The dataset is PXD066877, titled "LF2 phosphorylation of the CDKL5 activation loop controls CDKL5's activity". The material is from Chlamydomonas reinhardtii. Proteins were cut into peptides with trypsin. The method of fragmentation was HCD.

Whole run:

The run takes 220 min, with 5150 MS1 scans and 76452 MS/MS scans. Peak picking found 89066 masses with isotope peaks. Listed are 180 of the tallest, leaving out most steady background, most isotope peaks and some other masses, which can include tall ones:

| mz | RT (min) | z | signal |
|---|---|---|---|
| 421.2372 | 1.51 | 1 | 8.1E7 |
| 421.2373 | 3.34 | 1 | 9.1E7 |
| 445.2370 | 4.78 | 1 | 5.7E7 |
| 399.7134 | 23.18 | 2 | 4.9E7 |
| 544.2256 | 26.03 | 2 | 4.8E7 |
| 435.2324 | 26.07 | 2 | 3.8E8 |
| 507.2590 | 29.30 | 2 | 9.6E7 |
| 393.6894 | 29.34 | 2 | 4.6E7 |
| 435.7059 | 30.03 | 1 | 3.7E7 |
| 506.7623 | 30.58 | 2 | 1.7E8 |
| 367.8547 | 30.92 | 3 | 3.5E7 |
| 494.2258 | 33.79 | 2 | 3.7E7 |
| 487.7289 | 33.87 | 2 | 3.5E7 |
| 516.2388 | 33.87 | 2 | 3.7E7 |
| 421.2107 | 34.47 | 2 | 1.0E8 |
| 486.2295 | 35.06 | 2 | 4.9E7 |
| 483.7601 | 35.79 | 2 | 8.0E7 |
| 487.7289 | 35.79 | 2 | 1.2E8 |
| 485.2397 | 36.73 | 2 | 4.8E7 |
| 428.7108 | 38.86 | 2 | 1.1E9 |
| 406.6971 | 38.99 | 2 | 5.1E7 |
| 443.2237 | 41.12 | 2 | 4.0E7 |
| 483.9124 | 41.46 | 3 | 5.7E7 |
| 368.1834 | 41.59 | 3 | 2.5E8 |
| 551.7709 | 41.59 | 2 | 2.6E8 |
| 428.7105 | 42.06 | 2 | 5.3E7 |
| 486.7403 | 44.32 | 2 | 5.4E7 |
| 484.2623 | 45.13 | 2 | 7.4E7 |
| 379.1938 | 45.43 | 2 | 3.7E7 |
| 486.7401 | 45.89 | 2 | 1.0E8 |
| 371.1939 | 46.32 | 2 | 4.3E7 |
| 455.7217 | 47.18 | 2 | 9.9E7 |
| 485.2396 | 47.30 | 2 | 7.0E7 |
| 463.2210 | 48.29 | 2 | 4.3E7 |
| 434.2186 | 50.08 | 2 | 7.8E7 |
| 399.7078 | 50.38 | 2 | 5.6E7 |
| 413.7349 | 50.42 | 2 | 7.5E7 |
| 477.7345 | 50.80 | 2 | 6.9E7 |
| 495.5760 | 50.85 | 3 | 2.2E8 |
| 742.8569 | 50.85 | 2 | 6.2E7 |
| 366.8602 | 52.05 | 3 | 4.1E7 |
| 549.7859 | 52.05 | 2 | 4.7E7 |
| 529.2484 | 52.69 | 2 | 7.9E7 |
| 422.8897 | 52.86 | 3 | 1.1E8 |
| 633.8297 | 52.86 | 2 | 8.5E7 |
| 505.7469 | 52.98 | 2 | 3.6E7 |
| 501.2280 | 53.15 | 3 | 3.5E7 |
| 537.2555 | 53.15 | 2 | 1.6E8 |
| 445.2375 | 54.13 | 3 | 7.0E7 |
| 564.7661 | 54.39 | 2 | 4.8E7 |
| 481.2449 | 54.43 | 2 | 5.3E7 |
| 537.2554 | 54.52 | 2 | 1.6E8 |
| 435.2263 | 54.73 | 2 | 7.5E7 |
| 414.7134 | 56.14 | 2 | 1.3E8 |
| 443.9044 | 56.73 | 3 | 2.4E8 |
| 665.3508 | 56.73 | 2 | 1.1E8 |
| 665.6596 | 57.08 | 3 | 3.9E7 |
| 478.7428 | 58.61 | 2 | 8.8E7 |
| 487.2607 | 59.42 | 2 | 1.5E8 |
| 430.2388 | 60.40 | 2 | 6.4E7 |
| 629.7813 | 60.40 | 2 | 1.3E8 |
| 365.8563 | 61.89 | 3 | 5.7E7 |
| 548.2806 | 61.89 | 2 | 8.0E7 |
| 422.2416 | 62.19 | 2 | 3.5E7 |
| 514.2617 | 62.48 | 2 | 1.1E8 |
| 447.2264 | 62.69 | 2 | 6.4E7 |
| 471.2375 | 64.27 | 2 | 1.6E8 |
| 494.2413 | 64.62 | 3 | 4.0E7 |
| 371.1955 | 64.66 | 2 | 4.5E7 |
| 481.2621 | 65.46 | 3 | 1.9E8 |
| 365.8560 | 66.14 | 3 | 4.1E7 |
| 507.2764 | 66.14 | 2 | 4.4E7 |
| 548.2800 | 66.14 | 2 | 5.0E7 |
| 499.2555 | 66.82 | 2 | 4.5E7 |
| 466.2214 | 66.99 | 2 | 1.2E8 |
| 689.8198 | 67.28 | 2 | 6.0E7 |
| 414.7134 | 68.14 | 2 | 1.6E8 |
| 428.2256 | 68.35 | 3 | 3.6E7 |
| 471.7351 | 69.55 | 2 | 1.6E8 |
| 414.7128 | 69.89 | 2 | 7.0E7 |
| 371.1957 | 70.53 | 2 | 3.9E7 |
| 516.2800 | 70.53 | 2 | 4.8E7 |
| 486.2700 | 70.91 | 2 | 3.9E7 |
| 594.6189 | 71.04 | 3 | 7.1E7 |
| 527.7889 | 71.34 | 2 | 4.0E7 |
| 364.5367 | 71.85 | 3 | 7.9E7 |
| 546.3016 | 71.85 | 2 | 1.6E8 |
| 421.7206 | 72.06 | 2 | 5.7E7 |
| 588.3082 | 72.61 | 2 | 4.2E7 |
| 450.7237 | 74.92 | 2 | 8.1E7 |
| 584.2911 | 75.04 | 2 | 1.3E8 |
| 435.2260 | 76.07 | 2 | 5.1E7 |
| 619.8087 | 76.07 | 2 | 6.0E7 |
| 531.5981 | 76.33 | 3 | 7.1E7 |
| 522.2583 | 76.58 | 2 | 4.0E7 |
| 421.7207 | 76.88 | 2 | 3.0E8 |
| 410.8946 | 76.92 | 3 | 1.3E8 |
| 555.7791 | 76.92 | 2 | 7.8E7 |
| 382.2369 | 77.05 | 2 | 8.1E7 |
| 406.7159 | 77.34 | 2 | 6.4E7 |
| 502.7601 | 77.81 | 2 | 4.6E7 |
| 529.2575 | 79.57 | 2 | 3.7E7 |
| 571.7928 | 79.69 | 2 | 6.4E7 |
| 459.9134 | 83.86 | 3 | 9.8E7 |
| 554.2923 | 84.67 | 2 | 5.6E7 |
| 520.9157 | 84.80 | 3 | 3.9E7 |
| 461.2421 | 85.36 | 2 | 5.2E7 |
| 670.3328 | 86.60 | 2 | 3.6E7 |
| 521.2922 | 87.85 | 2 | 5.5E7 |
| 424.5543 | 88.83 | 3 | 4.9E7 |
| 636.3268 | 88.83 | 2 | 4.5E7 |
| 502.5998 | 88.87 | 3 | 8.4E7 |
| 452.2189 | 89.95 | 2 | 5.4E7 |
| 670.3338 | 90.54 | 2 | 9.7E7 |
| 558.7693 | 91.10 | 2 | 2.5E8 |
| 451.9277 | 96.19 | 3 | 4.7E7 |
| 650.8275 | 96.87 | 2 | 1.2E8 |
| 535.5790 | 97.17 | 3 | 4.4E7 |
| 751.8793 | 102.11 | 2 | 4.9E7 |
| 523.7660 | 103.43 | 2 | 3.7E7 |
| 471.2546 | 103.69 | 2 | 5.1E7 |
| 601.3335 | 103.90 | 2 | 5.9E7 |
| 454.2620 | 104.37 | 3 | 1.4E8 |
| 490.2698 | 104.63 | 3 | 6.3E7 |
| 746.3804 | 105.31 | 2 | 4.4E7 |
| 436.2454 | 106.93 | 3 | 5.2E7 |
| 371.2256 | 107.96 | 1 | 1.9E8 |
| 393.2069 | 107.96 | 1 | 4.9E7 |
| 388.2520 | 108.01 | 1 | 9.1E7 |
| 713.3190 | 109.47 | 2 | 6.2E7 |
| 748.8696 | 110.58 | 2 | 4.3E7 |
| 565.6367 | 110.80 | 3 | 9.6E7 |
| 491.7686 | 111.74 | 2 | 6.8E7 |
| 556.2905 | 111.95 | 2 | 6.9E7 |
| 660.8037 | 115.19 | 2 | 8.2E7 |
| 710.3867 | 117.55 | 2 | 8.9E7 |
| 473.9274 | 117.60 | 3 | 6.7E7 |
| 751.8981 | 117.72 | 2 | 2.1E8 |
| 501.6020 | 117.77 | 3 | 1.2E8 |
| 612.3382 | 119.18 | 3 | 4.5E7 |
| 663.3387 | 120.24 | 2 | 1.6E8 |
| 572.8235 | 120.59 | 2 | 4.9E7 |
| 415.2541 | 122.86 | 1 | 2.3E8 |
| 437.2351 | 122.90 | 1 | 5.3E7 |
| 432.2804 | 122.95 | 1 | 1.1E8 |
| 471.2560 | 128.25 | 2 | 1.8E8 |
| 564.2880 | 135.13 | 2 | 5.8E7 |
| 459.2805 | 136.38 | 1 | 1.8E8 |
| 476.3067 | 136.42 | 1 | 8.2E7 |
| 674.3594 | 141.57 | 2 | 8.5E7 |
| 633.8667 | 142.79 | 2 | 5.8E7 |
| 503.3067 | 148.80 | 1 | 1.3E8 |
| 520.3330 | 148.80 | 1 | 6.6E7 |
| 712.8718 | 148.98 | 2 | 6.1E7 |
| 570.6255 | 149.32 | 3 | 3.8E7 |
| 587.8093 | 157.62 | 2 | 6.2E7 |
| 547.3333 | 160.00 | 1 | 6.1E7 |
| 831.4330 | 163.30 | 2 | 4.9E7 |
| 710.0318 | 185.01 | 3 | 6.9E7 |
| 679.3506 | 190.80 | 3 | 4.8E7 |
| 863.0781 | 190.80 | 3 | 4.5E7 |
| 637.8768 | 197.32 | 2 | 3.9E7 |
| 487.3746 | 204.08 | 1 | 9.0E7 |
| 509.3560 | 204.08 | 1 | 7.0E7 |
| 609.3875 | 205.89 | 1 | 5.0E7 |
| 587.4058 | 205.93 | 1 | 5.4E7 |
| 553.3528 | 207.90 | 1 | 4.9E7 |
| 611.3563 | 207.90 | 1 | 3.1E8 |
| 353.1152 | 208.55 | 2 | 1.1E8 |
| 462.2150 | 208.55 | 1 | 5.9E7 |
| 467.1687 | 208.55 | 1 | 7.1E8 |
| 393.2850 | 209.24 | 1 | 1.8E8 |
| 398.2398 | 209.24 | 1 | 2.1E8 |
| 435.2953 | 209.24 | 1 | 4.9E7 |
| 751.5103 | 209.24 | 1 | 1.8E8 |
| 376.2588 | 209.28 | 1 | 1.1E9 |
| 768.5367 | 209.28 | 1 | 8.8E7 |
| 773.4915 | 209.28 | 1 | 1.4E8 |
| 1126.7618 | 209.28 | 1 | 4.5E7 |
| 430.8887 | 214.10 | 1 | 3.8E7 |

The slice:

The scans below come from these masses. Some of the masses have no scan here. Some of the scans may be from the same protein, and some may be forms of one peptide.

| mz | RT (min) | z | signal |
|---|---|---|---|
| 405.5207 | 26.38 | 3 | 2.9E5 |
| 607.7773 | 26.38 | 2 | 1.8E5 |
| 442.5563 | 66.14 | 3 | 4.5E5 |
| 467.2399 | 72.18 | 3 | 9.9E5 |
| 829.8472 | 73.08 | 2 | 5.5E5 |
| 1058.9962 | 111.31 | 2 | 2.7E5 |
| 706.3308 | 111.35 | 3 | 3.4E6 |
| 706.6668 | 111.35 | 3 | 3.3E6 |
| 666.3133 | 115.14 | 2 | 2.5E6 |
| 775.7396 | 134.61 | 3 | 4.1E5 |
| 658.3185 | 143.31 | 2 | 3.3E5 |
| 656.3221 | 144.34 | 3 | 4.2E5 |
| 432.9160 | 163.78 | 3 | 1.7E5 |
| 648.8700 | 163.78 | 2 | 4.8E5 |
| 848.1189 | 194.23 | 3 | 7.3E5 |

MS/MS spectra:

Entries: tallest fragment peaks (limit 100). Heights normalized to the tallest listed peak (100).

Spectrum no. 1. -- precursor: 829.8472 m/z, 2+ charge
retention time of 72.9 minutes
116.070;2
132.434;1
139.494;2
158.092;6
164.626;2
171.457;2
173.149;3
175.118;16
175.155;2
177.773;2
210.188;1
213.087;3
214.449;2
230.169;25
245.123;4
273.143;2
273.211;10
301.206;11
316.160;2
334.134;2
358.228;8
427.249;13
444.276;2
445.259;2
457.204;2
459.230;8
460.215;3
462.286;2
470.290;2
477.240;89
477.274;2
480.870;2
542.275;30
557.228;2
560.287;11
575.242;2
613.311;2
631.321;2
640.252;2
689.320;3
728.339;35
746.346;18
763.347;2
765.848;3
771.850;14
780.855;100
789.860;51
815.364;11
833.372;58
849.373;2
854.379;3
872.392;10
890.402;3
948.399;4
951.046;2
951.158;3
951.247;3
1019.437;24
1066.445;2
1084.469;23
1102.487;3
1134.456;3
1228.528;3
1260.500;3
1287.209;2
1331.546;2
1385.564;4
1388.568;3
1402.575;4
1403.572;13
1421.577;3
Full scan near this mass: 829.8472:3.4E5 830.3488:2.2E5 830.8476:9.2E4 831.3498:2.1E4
Possible sequences: {"[+229.1629]-AGS[+79.9663]DADSGPDGSASR": "99%"}
From: Guanylate cyclase domain-containing protein (CHLRE_14g624450v5, A0A2K3CYA8)
Peaks accounted for: 158.092: y1-NH3; 175.118: y1; 213.087: int(PD); 230.169: cleaved tag; 245.123: y2-NH3; 273.211: a1; 301.206: b1; 316.160: y3-NH3; 358.228: b2; 427.249: b3-H3PO4; 459.230: y5-H2O; 460.215: y5-NH3; 477.240: y5; 542.275: b4-H3PO4; 575.242: y6-NH3; 613.311: b5-H3PO4; 640.252: b4; 689.320: y7; 728.339: b6-H3PO4; 746.346: y8; 780.855: parent-H3PO4++; 815.364: b7-H3PO4; 833.372: y9; 872.392: b8-H3PO4; 948.399: y10; 1019.437: y11; 1084.469: b10-H3PO4; 1134.456: y12; 1228.528: b12-H3PO4; 1260.500: y14-H3PO4

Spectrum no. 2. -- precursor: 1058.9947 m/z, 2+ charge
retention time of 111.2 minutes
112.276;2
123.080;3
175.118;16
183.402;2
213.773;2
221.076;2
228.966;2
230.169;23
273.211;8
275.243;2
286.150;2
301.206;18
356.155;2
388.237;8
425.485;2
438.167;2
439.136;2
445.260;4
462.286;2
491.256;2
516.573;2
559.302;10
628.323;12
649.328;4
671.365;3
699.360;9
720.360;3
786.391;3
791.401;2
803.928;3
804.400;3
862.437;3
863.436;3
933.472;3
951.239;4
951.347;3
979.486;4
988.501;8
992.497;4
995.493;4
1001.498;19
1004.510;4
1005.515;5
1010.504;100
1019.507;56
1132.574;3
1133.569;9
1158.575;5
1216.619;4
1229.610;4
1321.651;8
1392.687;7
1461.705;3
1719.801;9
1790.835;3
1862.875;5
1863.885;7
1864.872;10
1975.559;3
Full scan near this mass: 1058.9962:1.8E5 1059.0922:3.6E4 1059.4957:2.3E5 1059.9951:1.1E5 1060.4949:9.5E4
Possible sequences: {"[+229.1629]-ASGNSAST[+79.9663]GAAAAAAGTTSQR": "65%", "[+229.1629]-ASGNS[+79.9663]ASTGAAAAAAGTTSQR": "30%", "[+229.1629]-ASGNSAS[+79.9663]TGAAAAAAGTTSQR": "5%"}
From: Guanylate cyclase domain-containing protein (CHLRE_14g624450v5, A0A2K3CYA8)
Peaks accounted for, taking the likeliest candidate: 175.118: y1; 230.169: cleaved tag; 273.211: a1; 286.150: y2-NH3; 301.206: b1; 388.237: b2; 445.260: b3; 491.256: y4; 559.302: b4; 628.323: b5-H2O; 649.328: y6; 699.360: b6-H2O; 720.360: y7; 786.391: b7-H2O; 791.401: y8; 804.400: b7; 862.437: y9; 933.472: y10; 1004.510: y11; 1005.515: y11 M+1; 1132.574: y13

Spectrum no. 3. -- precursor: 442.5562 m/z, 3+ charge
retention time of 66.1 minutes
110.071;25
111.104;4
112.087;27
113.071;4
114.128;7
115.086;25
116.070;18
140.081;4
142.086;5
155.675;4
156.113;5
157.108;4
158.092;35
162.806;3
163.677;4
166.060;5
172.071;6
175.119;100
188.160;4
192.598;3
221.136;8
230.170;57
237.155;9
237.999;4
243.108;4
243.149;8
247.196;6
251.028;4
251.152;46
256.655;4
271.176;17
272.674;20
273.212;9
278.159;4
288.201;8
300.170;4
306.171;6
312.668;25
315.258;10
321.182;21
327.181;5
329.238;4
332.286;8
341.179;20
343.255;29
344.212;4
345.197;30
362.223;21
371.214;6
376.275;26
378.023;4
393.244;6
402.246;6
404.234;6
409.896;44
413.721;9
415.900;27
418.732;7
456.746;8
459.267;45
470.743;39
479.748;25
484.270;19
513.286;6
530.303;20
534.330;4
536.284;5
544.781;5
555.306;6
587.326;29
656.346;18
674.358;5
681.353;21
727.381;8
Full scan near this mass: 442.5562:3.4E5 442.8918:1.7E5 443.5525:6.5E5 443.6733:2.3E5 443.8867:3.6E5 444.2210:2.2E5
Possible sequences: {"[+229.1629]-DRAS[+79.9663]GAGNLR": "99%"}
From: Guanylate cyclase domain-containing protein (CHLRE_14g624450v5, A0A2K3CYA8)
Peaks accounted for: 112.087: immonium R-NH3; 157.108: y1-H2O; 158.092: y1-NH3; 172.071: int(GN); 175.119: y1; 230.170: cleaved tag; 243.108: int(AGN); 251.152: b2++; 271.176: y2-NH3; 278.159: b3-NH3++; 288.201: y2; 321.182: b4-H3PO4++; 345.197: b1; 402.246: y3; 409.896: parent-H3PO4+++; 413.721: b7-H3PO4++; 459.267: y4; 470.743: b8-H3PO4++; 484.270: b2-NH3; 530.303: y5; 555.306: b3-NH3; 587.326: y6; 656.346: y7-H3PO4; 727.381: y8-H3PO4

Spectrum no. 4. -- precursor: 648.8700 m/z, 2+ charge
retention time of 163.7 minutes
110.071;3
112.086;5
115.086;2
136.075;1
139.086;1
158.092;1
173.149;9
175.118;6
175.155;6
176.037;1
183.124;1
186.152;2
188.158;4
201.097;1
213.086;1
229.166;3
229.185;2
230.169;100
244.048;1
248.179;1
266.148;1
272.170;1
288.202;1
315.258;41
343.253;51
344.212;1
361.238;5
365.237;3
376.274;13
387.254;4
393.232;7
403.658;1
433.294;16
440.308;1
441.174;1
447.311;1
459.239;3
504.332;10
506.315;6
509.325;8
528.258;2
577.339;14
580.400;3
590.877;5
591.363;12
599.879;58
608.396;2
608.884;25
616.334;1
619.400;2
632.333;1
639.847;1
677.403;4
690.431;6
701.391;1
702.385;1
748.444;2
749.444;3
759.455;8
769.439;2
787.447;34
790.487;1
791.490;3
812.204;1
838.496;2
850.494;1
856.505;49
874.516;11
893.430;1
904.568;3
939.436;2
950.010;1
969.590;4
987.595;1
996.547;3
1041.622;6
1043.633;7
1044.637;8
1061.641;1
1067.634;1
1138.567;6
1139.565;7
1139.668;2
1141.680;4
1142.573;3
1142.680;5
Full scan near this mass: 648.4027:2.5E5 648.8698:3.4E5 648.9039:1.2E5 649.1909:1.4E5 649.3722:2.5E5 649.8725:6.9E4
Possible sequences: {"[+229.1629]-LPS[+79.9663]VSAGK[+229.1629]": "99%"}
From: Guanylate cyclase domain-containing protein (CHLRE_14g624450v5, A0A2K3CYA8)
Peaks accounted for: 230.169: cleaved tag; 315.258: a1; 343.253: b1; 376.274: y1; 433.294: y2; 440.308: b2; 504.332: y3; 509.325: b3-H3PO4; 591.363: y4; 599.879: parent-H3PO4++; 608.396: b4-H3PO4; 690.431: y5; 759.455: y6-H3PO4; 856.505: y7-H3PO4
Probable second peptide in the scan: [+229.1629]-YLIETAK[+229.1629] (2+, m/z 648.40): 447.311: y2; 506.315: b2; 619.400: b3; 677.403: y4; 748.444: b4; 790.487: y5

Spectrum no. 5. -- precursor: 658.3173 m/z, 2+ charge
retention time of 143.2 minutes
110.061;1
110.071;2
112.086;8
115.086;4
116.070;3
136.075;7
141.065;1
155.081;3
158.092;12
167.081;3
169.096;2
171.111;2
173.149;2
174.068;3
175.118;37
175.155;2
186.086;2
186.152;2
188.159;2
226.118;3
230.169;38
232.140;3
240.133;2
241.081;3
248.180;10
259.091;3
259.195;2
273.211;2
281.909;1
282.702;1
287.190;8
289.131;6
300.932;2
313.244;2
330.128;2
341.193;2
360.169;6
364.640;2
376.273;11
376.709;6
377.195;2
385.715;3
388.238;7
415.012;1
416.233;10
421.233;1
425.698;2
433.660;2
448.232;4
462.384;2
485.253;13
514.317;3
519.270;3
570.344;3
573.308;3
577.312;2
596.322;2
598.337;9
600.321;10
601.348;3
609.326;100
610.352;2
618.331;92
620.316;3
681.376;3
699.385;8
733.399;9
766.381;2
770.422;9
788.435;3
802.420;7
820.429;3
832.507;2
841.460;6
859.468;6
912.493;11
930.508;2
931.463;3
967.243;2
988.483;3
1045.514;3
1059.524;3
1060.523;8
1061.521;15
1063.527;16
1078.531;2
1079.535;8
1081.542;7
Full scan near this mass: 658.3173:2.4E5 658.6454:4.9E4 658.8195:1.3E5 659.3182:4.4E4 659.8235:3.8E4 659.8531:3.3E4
Possible sequences: {"[+229.1629]-GES[+79.9663]ITAAAMR": "99%"}
From: Guanylate cyclase domain-containing protein (CHLRE_14g624450v5, A0A2K3CYA8)
Peaks accounted for: 112.086: immonium R-NH3; 158.092: y1-NH3; 175.118: y1; 230.169: cleaved tag; 259.195: a1; 287.190: b1; 289.131: y2-NH3; 360.169: y3-NH3; 377.195: y3; 388.238: a2; 416.233: b2; 448.232: y4; 485.253: b3-H3PO4; 519.270: y5; 598.337: b4-H3PO4; 609.326: parent-H3PO4++; 620.316: y6; 699.385: b5-H3PO4; 733.399: y7; 770.422: b6-H3PO4; 802.420: y8-H3PO4; 841.460: b7-H3PO4; 912.493: b8-H3PO4; 931.463: y9-H3PO4

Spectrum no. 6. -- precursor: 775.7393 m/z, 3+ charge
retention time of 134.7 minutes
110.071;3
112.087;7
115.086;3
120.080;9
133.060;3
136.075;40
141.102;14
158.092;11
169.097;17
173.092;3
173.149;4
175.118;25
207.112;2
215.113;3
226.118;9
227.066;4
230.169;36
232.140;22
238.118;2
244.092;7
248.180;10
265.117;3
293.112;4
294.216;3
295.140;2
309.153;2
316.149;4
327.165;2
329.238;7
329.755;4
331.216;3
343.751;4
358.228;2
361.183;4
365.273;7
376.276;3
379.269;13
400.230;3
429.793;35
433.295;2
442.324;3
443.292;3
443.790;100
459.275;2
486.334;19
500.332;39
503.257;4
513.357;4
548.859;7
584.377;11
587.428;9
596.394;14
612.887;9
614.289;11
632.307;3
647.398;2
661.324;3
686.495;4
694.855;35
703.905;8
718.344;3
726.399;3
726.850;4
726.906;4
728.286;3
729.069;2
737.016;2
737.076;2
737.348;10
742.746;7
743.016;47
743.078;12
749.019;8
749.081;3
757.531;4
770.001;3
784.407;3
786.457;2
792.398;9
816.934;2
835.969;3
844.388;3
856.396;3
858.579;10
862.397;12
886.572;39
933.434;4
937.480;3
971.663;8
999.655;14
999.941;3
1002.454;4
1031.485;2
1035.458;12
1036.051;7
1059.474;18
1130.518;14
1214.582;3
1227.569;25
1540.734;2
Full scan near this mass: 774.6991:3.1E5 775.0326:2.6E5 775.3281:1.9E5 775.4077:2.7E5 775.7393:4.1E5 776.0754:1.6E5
Possible sequences: {"[+229.1629]-K[+229.1629]VAELPAGS[+79.9663]ASGGGTAAEGR picked at isotope +1": "99%"}
From: Guanylate cyclase domain-containing protein (CHLRE_14g624450v5, A0A2K3CYA8)
Peaks accounted for: 112.087: immonium R-NH3; 141.102: int(PA-CO); 158.092: y1-NH3; 169.097: int(PA); 173.092: int(TA); 175.118: y1; 215.113: y2-NH3; 226.118: int(PAG); 230.169: cleaved tag; 232.140: y2; 294.216: b1++; 343.751: b2++; 361.183: y3; 379.269: b3++; 443.790: b4++; 500.332: b5++; 503.257: y5; 548.859: b6++; 584.377: b7++; 587.428: b1; 612.887: b8++; 614.289: y15-H3PO4++; 647.398: b9-H3PO4++; 661.324: y7; 686.495: b2; 718.344: y8; 742.746: parent-H3PO4+++; 743.078: parent-H3PO4+++ M+1; 757.531: b3; 844.388: y10-H2O; 858.579: a4; 862.397: y10; 886.572: b4; 933.434: y11; 971.663: a5; 999.655: b5; 1002.454: y12-H3PO4; 1059.474: y13-H3PO4; 1130.518: y14-H3PO4; 1227.569: y15-H3PO4; 1540.734: y18-H3PO4

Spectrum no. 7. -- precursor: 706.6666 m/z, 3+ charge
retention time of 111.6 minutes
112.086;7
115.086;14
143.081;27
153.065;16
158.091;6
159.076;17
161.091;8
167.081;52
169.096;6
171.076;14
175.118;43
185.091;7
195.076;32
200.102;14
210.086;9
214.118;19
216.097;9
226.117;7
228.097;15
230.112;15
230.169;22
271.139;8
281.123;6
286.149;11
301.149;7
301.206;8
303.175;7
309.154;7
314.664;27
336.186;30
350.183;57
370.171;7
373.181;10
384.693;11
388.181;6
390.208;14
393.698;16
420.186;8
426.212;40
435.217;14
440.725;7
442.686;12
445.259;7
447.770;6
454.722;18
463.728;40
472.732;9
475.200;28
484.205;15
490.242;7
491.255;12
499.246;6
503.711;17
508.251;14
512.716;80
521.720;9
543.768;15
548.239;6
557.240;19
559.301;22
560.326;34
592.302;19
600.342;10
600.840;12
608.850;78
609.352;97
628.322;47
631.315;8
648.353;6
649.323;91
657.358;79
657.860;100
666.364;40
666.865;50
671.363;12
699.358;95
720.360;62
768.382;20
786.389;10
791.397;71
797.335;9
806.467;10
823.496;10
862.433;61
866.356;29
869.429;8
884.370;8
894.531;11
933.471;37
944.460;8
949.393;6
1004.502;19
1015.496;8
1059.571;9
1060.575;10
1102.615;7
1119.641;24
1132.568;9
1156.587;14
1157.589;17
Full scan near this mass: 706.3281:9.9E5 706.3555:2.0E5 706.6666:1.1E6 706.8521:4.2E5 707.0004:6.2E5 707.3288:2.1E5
Possible sequences: {"[+229.1629]-ASGNS[+79.9663]ASTGAAAAAAGTTSQR picked at isotope +1": "99%"}
From: Guanylate cyclase domain-containing protein (CHLRE_14g624450v5, A0A2K3CYA8)
Peaks accounted for: 112.086: immonium R-NH3; 158.091: y1-NH3; 175.118: y1; 200.102: int(GAA); 214.118: int(AAA); 230.112: int(TGA); 230.169: cleaved tag; 271.139: int(GAAA); 286.149: y2-NH3; 301.149: int(TGAA); 301.206: b1; 303.175: y2; 373.181: y3-NH3; 390.208: y3; 445.259: b3; 491.255: y4; 559.301: b4; 592.302: y5; 628.322: b5-H3PO4; 631.315: y6-H2O; 649.323: y6; 699.358: b6-H3PO4; 720.360: y7; 786.389: b7-H3PO4; 791.397: y8; 797.335: b6; 862.433: y9; 866.356: b7-H2O; 884.370: b7; 933.471: y10; 944.460: b9-H3PO4; 1004.502: y11; 1015.496: b10-H3PO4; 1132.568: y13

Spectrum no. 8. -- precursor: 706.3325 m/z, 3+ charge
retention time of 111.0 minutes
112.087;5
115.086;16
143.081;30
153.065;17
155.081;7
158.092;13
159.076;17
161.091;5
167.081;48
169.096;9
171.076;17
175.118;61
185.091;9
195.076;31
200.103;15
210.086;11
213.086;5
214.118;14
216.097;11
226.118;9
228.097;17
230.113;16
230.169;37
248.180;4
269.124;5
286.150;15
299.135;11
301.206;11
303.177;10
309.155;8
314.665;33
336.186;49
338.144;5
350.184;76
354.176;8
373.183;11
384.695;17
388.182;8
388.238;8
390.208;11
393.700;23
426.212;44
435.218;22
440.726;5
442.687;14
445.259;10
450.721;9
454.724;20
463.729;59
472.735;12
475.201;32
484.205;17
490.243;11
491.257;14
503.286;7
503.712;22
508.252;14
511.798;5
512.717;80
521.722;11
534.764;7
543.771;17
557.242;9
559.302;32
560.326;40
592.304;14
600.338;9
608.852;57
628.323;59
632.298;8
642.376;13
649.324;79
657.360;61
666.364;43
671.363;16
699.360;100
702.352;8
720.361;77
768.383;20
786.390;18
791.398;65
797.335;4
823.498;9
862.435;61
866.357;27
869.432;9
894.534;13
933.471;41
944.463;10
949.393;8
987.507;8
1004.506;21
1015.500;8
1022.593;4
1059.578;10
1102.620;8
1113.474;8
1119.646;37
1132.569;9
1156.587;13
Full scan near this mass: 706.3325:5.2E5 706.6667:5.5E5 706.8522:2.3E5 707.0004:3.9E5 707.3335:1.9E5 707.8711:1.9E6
Possible sequences: {"[+229.1629]-ASGNS[+79.9663]ASTGAAAAAAGTTSQR": "99%"}
From: Guanylate cyclase domain-containing protein (CHLRE_14g624450v5, A0A2K3CYA8)
Peaks accounted for: 112.087: immonium R-NH3; 158.092: y1-NH3; 175.118: y1; 200.103: int(GAA); 214.118: int(AAA); 230.113: int(TGA); 230.169: cleaved tag; 286.150: y2-NH3; 301.206: b1; 303.177: y2; 373.183: y3-NH3; 388.238: b2; 390.208: y3; 445.259: b3; 491.257: y4; 559.302: b4; 592.304: y5; 628.323: b5-H3PO4; 632.298: y6-NH3; 649.324: y6; 699.360: b6-H3PO4; 702.352: y7-H2O; 720.361: y7; 786.390: b7-H3PO4; 791.398: y8; 797.335: b6; 862.435: y9; 866.357: b7-H2O; 933.471: y10; 944.463: b9-H3PO4; 1004.506: y11; 1015.500: b10-H3PO4; 1113.474: b10; 1132.569: y13

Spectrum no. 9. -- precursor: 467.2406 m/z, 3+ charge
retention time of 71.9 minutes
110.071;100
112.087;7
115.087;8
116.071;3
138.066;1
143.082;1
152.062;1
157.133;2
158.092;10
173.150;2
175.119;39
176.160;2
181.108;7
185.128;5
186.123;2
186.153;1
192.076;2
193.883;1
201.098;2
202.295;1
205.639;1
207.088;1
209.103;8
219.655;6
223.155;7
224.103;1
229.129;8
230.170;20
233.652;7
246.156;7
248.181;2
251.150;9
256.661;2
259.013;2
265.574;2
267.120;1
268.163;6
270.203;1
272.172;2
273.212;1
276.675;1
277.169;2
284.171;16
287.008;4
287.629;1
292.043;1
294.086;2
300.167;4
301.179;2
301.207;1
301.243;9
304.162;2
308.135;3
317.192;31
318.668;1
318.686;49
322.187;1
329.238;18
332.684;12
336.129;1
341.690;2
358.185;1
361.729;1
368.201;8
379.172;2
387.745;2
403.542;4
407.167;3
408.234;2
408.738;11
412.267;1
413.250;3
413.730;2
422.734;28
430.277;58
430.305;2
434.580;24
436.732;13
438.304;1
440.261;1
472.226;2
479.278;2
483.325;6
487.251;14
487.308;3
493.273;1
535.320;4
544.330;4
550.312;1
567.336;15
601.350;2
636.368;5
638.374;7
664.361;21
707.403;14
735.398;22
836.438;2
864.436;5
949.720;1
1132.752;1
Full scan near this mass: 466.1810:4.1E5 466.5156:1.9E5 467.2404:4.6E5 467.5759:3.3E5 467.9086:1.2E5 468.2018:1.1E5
Possible sequences: {"[+229.1629]-VHS[+79.9663]EAHLAAR": "99%"}
From: Guanylate cyclase domain-containing protein (CHLRE_14g624450v5, A0A2K3CYA8)
Peaks accounted for: 110.071: immonium H; 112.087: immonium R-NH3; 115.087: int(AA-CO); 143.082: int(AA); 157.133: int(LA-CO); 158.092: y1-NH3; 175.119: y1; 181.108: int(AH-CO); 185.128: int(LA); 209.103: int(AH); 223.155: int(HL-CO); 229.129: y2-NH3; 230.170: cleaved tag; 233.652: b2++; 246.156: y2; 251.150: int(HL); 268.163: b3-H3PO4++; 284.171: y5++; 300.167: y3-NH3; 301.243: a1; 317.192: y3; 322.187: int(AHL); 329.238: b1; 332.684: b4-H3PO4++; 368.201: b5-H3PO4++; 412.267: y4-H2O; 413.250: y4-NH3; 430.277: y4; 434.580: parent-H3PO4+++; 436.732: b6-H3PO4++; 438.304: a2; 487.251: y9-H3PO4++; 493.273: b7-H3PO4++; 535.320: b3-H3PO4; 550.312: y5-NH3; 567.336: y5; 638.374: y6; 664.361: b4-H3PO4; 735.398: b5-H3PO4; 836.438: y8-H3PO4

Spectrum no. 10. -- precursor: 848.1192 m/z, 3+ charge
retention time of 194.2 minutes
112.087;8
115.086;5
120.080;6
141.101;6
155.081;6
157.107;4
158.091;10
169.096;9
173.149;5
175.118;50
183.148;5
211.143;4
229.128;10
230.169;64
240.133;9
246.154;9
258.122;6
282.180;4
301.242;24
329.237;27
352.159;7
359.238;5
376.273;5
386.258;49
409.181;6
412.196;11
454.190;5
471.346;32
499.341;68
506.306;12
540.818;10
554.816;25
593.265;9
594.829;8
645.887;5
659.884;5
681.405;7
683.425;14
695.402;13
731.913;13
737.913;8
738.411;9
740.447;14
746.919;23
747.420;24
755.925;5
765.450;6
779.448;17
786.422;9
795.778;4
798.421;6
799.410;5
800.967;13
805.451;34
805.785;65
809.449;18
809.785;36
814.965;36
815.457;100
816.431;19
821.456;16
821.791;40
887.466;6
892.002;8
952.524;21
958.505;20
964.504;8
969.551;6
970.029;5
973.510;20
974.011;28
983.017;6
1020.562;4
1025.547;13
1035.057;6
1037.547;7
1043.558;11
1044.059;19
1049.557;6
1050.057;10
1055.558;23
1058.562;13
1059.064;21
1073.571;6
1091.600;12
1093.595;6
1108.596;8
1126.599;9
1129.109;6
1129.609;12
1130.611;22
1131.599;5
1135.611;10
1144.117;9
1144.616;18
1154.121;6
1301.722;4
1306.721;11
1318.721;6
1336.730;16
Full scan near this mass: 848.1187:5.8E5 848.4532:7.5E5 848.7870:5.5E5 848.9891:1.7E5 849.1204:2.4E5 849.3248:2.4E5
Possible sequences: {"[+229.1629]-VGLPSGPDRPLAPAAPGSS[+79.9663]FLAR": "70%", "[+229.1629]-VGLPSGPDRPLAPAAPGS[+79.9663]SFLAR": "25%"}
From: Guanylate cyclase domain-containing protein (CHLRE_14g624450v5, A0A2K3CYA8)
Peaks accounted for, taking the likeliest candidate: 112.087: immonium R-NH3; 120.080: immonium F; 141.101: int(AP-CO); 155.081: int(GP); 157.107: y1-H2O; 158.091: y1-NH3; 169.096: int(AP); 175.118: y1; 183.148: int(LP-CO); 211.143: int(LP); 229.128: y2-NH3; 230.169: cleaved tag; 240.133: int(APA); 246.154: y2; 282.180: int(PLA); 301.242: a1; 329.237: b1; 359.238: y3; 386.258: b2; 409.181: y7++; 454.190: int(PSGPD); 471.346: a3; 499.341: b3; 506.306: y4; 554.816: b9++; 594.829: b10-NH3++; 659.884: b11++; 683.425: b5; 695.402: b12++; 740.447: b6; 746.919: y15-H3PO4++; 747.420: y15-H3PO4++ M+1; 779.448: b14++; 814.965: b15++; 815.457: parent-H3PO4+++; 816.431: y8-H3PO4; 887.466: y9-H3PO4; 892.002: b17++; 952.524: b8; 958.505: y10-H3PO4; 970.029: b19-H3PO4++; 973.510: y20-H3PO4++; 974.011: y20-H3PO4++ M+1; 1043.558: b20-H3PO4++; 1044.059: b20-H3PO4++ M+1; 1055.558: y11-H3PO4; 1058.562: y22-H3PO4++; 1059.064: y22-H3PO4++ M+1; 1091.600: b9-NH3; 1126.599: y12-H3PO4; 1336.730: y14-H3PO4

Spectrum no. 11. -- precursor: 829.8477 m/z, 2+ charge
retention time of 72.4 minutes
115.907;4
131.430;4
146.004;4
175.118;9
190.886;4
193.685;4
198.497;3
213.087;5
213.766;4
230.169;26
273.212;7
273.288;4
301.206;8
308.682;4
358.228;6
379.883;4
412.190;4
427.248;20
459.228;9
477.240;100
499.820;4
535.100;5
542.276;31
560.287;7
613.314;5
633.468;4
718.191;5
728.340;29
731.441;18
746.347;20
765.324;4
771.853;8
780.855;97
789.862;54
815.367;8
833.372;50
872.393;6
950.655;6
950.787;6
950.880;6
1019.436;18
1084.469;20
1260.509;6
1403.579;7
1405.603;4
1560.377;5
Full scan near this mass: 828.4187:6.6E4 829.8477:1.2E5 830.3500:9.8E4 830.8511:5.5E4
Same precursor as scan 1. Recurring here: scan 1's b1, b2, y1, y5, y8, y9 and y11.
Possible sequences: {"[+229.1629]-AGS[+79.9663]DADSGPDGSASR": "99%"}
From: Guanylate cyclase domain-containing protein (CHLRE_14g624450v5, A0A2K3CYA8)
Peaks accounted for: 175.118: y1; 213.087: int(PD); 230.169: cleaved tag; 273.212: a1; 301.206: b1; 358.228: b2; 427.248: b3-H3PO4; 459.228: y5-H2O; 477.240: y5; 542.276: b4-H3PO4; 613.314: b5-H3PO4; 728.340: b6-H3PO4; 746.347: y8; 780.855: parent-H3PO4++; 815.367: b7-H3PO4; 833.372: y9; 872.393: b8-H3PO4; 1019.436: y11; 1084.469: b10-H3PO4; 1260.509: y14-H3PO4

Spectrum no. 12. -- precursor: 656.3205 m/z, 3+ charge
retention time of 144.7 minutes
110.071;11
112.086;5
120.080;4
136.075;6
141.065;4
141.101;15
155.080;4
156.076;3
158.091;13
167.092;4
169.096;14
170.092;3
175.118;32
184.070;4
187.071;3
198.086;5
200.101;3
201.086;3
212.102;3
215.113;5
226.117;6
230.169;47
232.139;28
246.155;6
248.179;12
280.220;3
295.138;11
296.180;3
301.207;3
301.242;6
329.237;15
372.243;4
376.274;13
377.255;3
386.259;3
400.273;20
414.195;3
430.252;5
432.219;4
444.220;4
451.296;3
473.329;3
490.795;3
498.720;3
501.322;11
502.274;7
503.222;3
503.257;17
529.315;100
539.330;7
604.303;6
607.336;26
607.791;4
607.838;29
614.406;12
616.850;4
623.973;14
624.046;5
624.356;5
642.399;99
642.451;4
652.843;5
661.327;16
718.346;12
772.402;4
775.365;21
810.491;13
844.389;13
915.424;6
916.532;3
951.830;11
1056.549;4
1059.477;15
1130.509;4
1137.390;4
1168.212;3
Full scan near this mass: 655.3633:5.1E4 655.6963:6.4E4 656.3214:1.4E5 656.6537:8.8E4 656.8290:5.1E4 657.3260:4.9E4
Possible sequences: {"[+229.1629]-VAELPAGSAS[+79.9663]GGGTAAEGR": "95%", "[+229.1629]-VAELPAGS[+79.9663]ASGGGTAAEGR": "5%"}
From: Guanylate cyclase domain-containing protein (CHLRE_14g624450v5, A0A2K3CYA8)
Peaks accounted for, taking the likeliest candidate: 112.086: immonium R-NH3; 141.101: int(PA-CO); 158.091: y1-NH3; 169.096: int(PA); 175.118: y1; 187.071: int(EG); 201.086: int(AE); 215.113: y2-NH3; 226.117: int(PAG); 230.169: cleaved tag; 232.139: y2; 301.242: a1; 329.237: b1; 400.273: b2; 432.219: y4; 501.322: a3; 503.257: y5; 529.315: b3; 604.303: y6; 614.406: a4; 642.399: b4; 661.327: y7; 718.346: y8; 775.365: y9; 810.491: b6; 844.389: y10-H3PO4; 915.424: y11-H3PO4; 1059.477: y13-H3PO4; 1130.509: y14-H3PO4

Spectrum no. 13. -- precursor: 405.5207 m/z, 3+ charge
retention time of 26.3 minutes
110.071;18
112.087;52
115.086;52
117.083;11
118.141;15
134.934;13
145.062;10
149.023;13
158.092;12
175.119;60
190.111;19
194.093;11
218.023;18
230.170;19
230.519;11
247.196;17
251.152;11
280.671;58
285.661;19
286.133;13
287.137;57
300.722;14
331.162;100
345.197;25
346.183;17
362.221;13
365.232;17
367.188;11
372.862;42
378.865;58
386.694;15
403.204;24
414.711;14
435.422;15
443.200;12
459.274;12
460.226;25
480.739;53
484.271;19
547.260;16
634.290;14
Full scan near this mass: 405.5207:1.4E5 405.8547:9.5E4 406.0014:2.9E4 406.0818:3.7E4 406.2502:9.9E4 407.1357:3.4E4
Possible sequences: {"[+229.1629]-DRS[+79.9663]SGGGNR": "95%"}
From: Guanylate cyclase domain-containing protein (CHLRE_14g624450v5, A0A2K3CYA8)
Peaks accounted for: 112.087: immonium R-NH3; 158.092: y1-NH3; 175.119: y1; 230.170: cleaved tag; 251.152: b2++; 285.661: b3-H3PO4++; 345.197: b1; 346.183: y3; 372.862: parent-H3PO4+++; 386.694: y8-H3PO4++; 403.204: y4; 414.711: b7-H3PO4++; 443.200: y5-NH3; 460.226: y5; 484.271: b2-NH3; 547.260: y6

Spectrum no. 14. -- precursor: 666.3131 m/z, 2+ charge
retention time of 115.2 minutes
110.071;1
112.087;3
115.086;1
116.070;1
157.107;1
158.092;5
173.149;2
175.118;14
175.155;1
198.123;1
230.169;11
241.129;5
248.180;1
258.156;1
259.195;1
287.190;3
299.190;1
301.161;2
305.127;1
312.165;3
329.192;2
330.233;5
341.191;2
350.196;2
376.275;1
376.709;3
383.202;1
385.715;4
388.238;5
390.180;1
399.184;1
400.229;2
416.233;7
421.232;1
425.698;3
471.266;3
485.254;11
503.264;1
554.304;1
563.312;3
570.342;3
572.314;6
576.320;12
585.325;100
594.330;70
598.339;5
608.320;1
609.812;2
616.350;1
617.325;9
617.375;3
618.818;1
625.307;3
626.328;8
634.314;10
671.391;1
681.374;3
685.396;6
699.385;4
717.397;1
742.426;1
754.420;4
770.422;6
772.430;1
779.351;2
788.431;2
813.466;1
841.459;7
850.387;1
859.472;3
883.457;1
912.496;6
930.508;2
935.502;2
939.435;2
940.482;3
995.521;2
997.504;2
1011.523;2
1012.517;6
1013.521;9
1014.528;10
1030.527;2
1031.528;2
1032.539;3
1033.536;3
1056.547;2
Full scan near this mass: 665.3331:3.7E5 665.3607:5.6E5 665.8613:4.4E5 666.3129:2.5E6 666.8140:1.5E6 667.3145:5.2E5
Compared with scan 5, this peptide measures about 15.99 Da heavier. The peaks in common include that scan's b1, b2 and y1.
Possible sequences: {"[+229.1629]-GESIT[+79.9663]AAAM[+15.9949]R": "50%", "[+229.1629]-GES[+79.9663]ITAAAM[+15.9949]R": "45%"}
From: Guanylate cyclase domain-containing protein (CHLRE_14g624450v5, A0A2K3CYA8)
Peaks accounted for, taking the likeliest candidate: 112.087: immonium R-NH3; 157.107: y1-H2O; 158.092: y1-NH3; 175.118: y1; 230.169: cleaved tag; 258.156: y2-CH4SO; 259.195: a1; 287.190: b1; 305.127: y2-NH3; 329.192: y3-CH4SO; 388.238: a2; 400.229: y4-CH4SO; 416.233: b2; 471.266: y5-CH4SO; 485.254: b3-H2O; 503.264: b3; 598.339: b4-H2O; 616.350: b4; 617.325: parent-H3PO4++; 634.314: parent-CH4SO++; 699.385: b5-H3PO4; 770.422: b6-H3PO4; 779.351: b5-H2O; 841.459: b7-H3PO4; 850.387: b6-H2O; 912.496: b8-H3PO4; 939.435: b7

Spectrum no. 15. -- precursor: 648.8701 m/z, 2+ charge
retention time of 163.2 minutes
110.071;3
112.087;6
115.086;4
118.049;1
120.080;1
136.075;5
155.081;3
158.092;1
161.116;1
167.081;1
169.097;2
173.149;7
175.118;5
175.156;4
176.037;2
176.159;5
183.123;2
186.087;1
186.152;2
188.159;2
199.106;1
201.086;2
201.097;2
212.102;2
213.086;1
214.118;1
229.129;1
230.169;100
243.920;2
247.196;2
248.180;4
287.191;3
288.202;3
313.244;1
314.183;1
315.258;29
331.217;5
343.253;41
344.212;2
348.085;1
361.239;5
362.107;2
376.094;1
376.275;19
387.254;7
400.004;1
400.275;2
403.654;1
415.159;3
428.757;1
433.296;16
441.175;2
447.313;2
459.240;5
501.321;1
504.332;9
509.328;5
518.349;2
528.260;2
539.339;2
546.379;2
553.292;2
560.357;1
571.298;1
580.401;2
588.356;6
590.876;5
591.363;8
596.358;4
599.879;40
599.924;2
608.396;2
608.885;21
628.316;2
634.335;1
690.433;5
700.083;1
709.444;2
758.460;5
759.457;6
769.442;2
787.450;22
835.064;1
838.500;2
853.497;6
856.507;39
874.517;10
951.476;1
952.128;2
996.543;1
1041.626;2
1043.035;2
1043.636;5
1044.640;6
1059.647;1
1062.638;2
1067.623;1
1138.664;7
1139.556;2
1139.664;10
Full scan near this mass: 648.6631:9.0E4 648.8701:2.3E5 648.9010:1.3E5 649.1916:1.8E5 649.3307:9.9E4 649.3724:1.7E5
Same precursor as scan 4. Recurring here: scan 4's b1, y1, y2, y3, y4 and y5.
Possible sequences: {"[+229.1629]-LPS[+79.9663]VSAGK[+229.1629]": "99%"}
From: Guanylate cyclase domain-containing protein (CHLRE_14g624450v5, A0A2K3CYA8)
Peaks accounted for: 230.169: cleaved tag; 315.258: a1; 343.253: b1; 376.275: y1; 428.757: y7-H3PO4++; 433.296: y2; 504.332: y3; 509.328: b3-H3PO4; 591.363: y4; 599.879: parent-H3PO4++; 608.396: b4-H3PO4; 690.433: y5; 759.457: y6-H3PO4; 856.507: y7-H3PO4

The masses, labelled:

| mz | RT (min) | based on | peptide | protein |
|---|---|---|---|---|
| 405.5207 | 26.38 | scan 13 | [+229.1629]-DRS[+79.9663]SGGGNR | Guanylate cyclase domain-containing protein (A0A2K3CYA8) |
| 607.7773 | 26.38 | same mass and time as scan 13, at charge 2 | [+229.1629]-DRS[+79.9663]SGGGNR | Guanylate cyclase domain-containing protein (A0A2K3CYA8) |
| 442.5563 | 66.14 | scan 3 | [+229.1629]-DRAS[+79.9663]GAGNLR | Guanylate cyclase domain-containing protein (A0A2K3CYA8) |
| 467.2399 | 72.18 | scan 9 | [+229.1629]-VHS[+79.9663]EAHLAAR | Guanylate cyclase domain-containing protein (A0A2K3CYA8) |
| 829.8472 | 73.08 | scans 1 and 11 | [+229.1629]-AGS[+79.9663]DADSGPDGSASR | Guanylate cyclase domain-containing protein (A0A2K3CYA8) |
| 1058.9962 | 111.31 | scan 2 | [+229.1629]-ASGNSAST[+79.9663]GAAAAAAGTTSQR (site uncertain) | Guanylate cyclase domain-containing protein (A0A2K3CYA8) |
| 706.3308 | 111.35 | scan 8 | [+229.1629]-ASGNS[+79.9663]ASTGAAAAAAGTTSQR | Guanylate cyclase domain-containing protein (A0A2K3CYA8) |
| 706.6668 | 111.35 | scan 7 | [+229.1629]-ASGNS[+79.9663]ASTGAAAAAAGTTSQR picked at isotope +1 | Guanylate cyclase domain-containing protein (A0A2K3CYA8) |
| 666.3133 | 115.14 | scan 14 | [+229.1629]-GESIT[+79.9663]AAAM[+15.9949]R (site uncertain) | Guanylate cyclase domain-containing protein (A0A2K3CYA8) |
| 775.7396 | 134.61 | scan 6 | [+229.1629]-K[+229.1629]VAELPAGS[+79.9663]ASGGGTAAEGR picked at isotope +1 | Guanylate cyclase domain-containing protein (A0A2K3CYA8) |
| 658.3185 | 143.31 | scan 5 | [+229.1629]-GES[+79.9663]ITAAAMR | Guanylate cyclase domain-containing protein (A0A2K3CYA8) |
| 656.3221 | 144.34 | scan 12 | [+229.1629]-VAELPAGSAS[+79.9663]GGGTAAEGR (site uncertain) | Guanylate cyclase domain-containing protein (A0A2K3CYA8) |
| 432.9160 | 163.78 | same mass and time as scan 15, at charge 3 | [+229.1629]-LPS[+79.9663]VSAGK[+229.1629] | Guanylate cyclase domain-containing protein (A0A2K3CYA8) |
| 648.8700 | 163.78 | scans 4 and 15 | [+229.1629]-LPS[+79.9663]VSAGK[+229.1629] | Guanylate cyclase domain-containing protein (A0A2K3CYA8) |
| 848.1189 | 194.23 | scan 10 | [+229.1629]-VGLPSGPDRPLAPAAPGSS[+79.9663]FLAR (site uncertain) | Guanylate cyclase domain-containing protein (A0A2K3CYA8) |

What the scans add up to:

- Scans 1, 2, 3, 4, 5, 6, 7, 8, 9, 10, 11, 12, 13, 14 and 15: 10 peptides of Guanylate cyclase domain-containing protein (CHLRE_14g624450v5, A0A2K3CYA8). These scans cover residues 991-1013, 1165-1174, 1257-1264, 1392-1411, 1467-1476, 1798-1818, 1859-1867, 1871-1880 and 2235-2249 of its 2458 residues.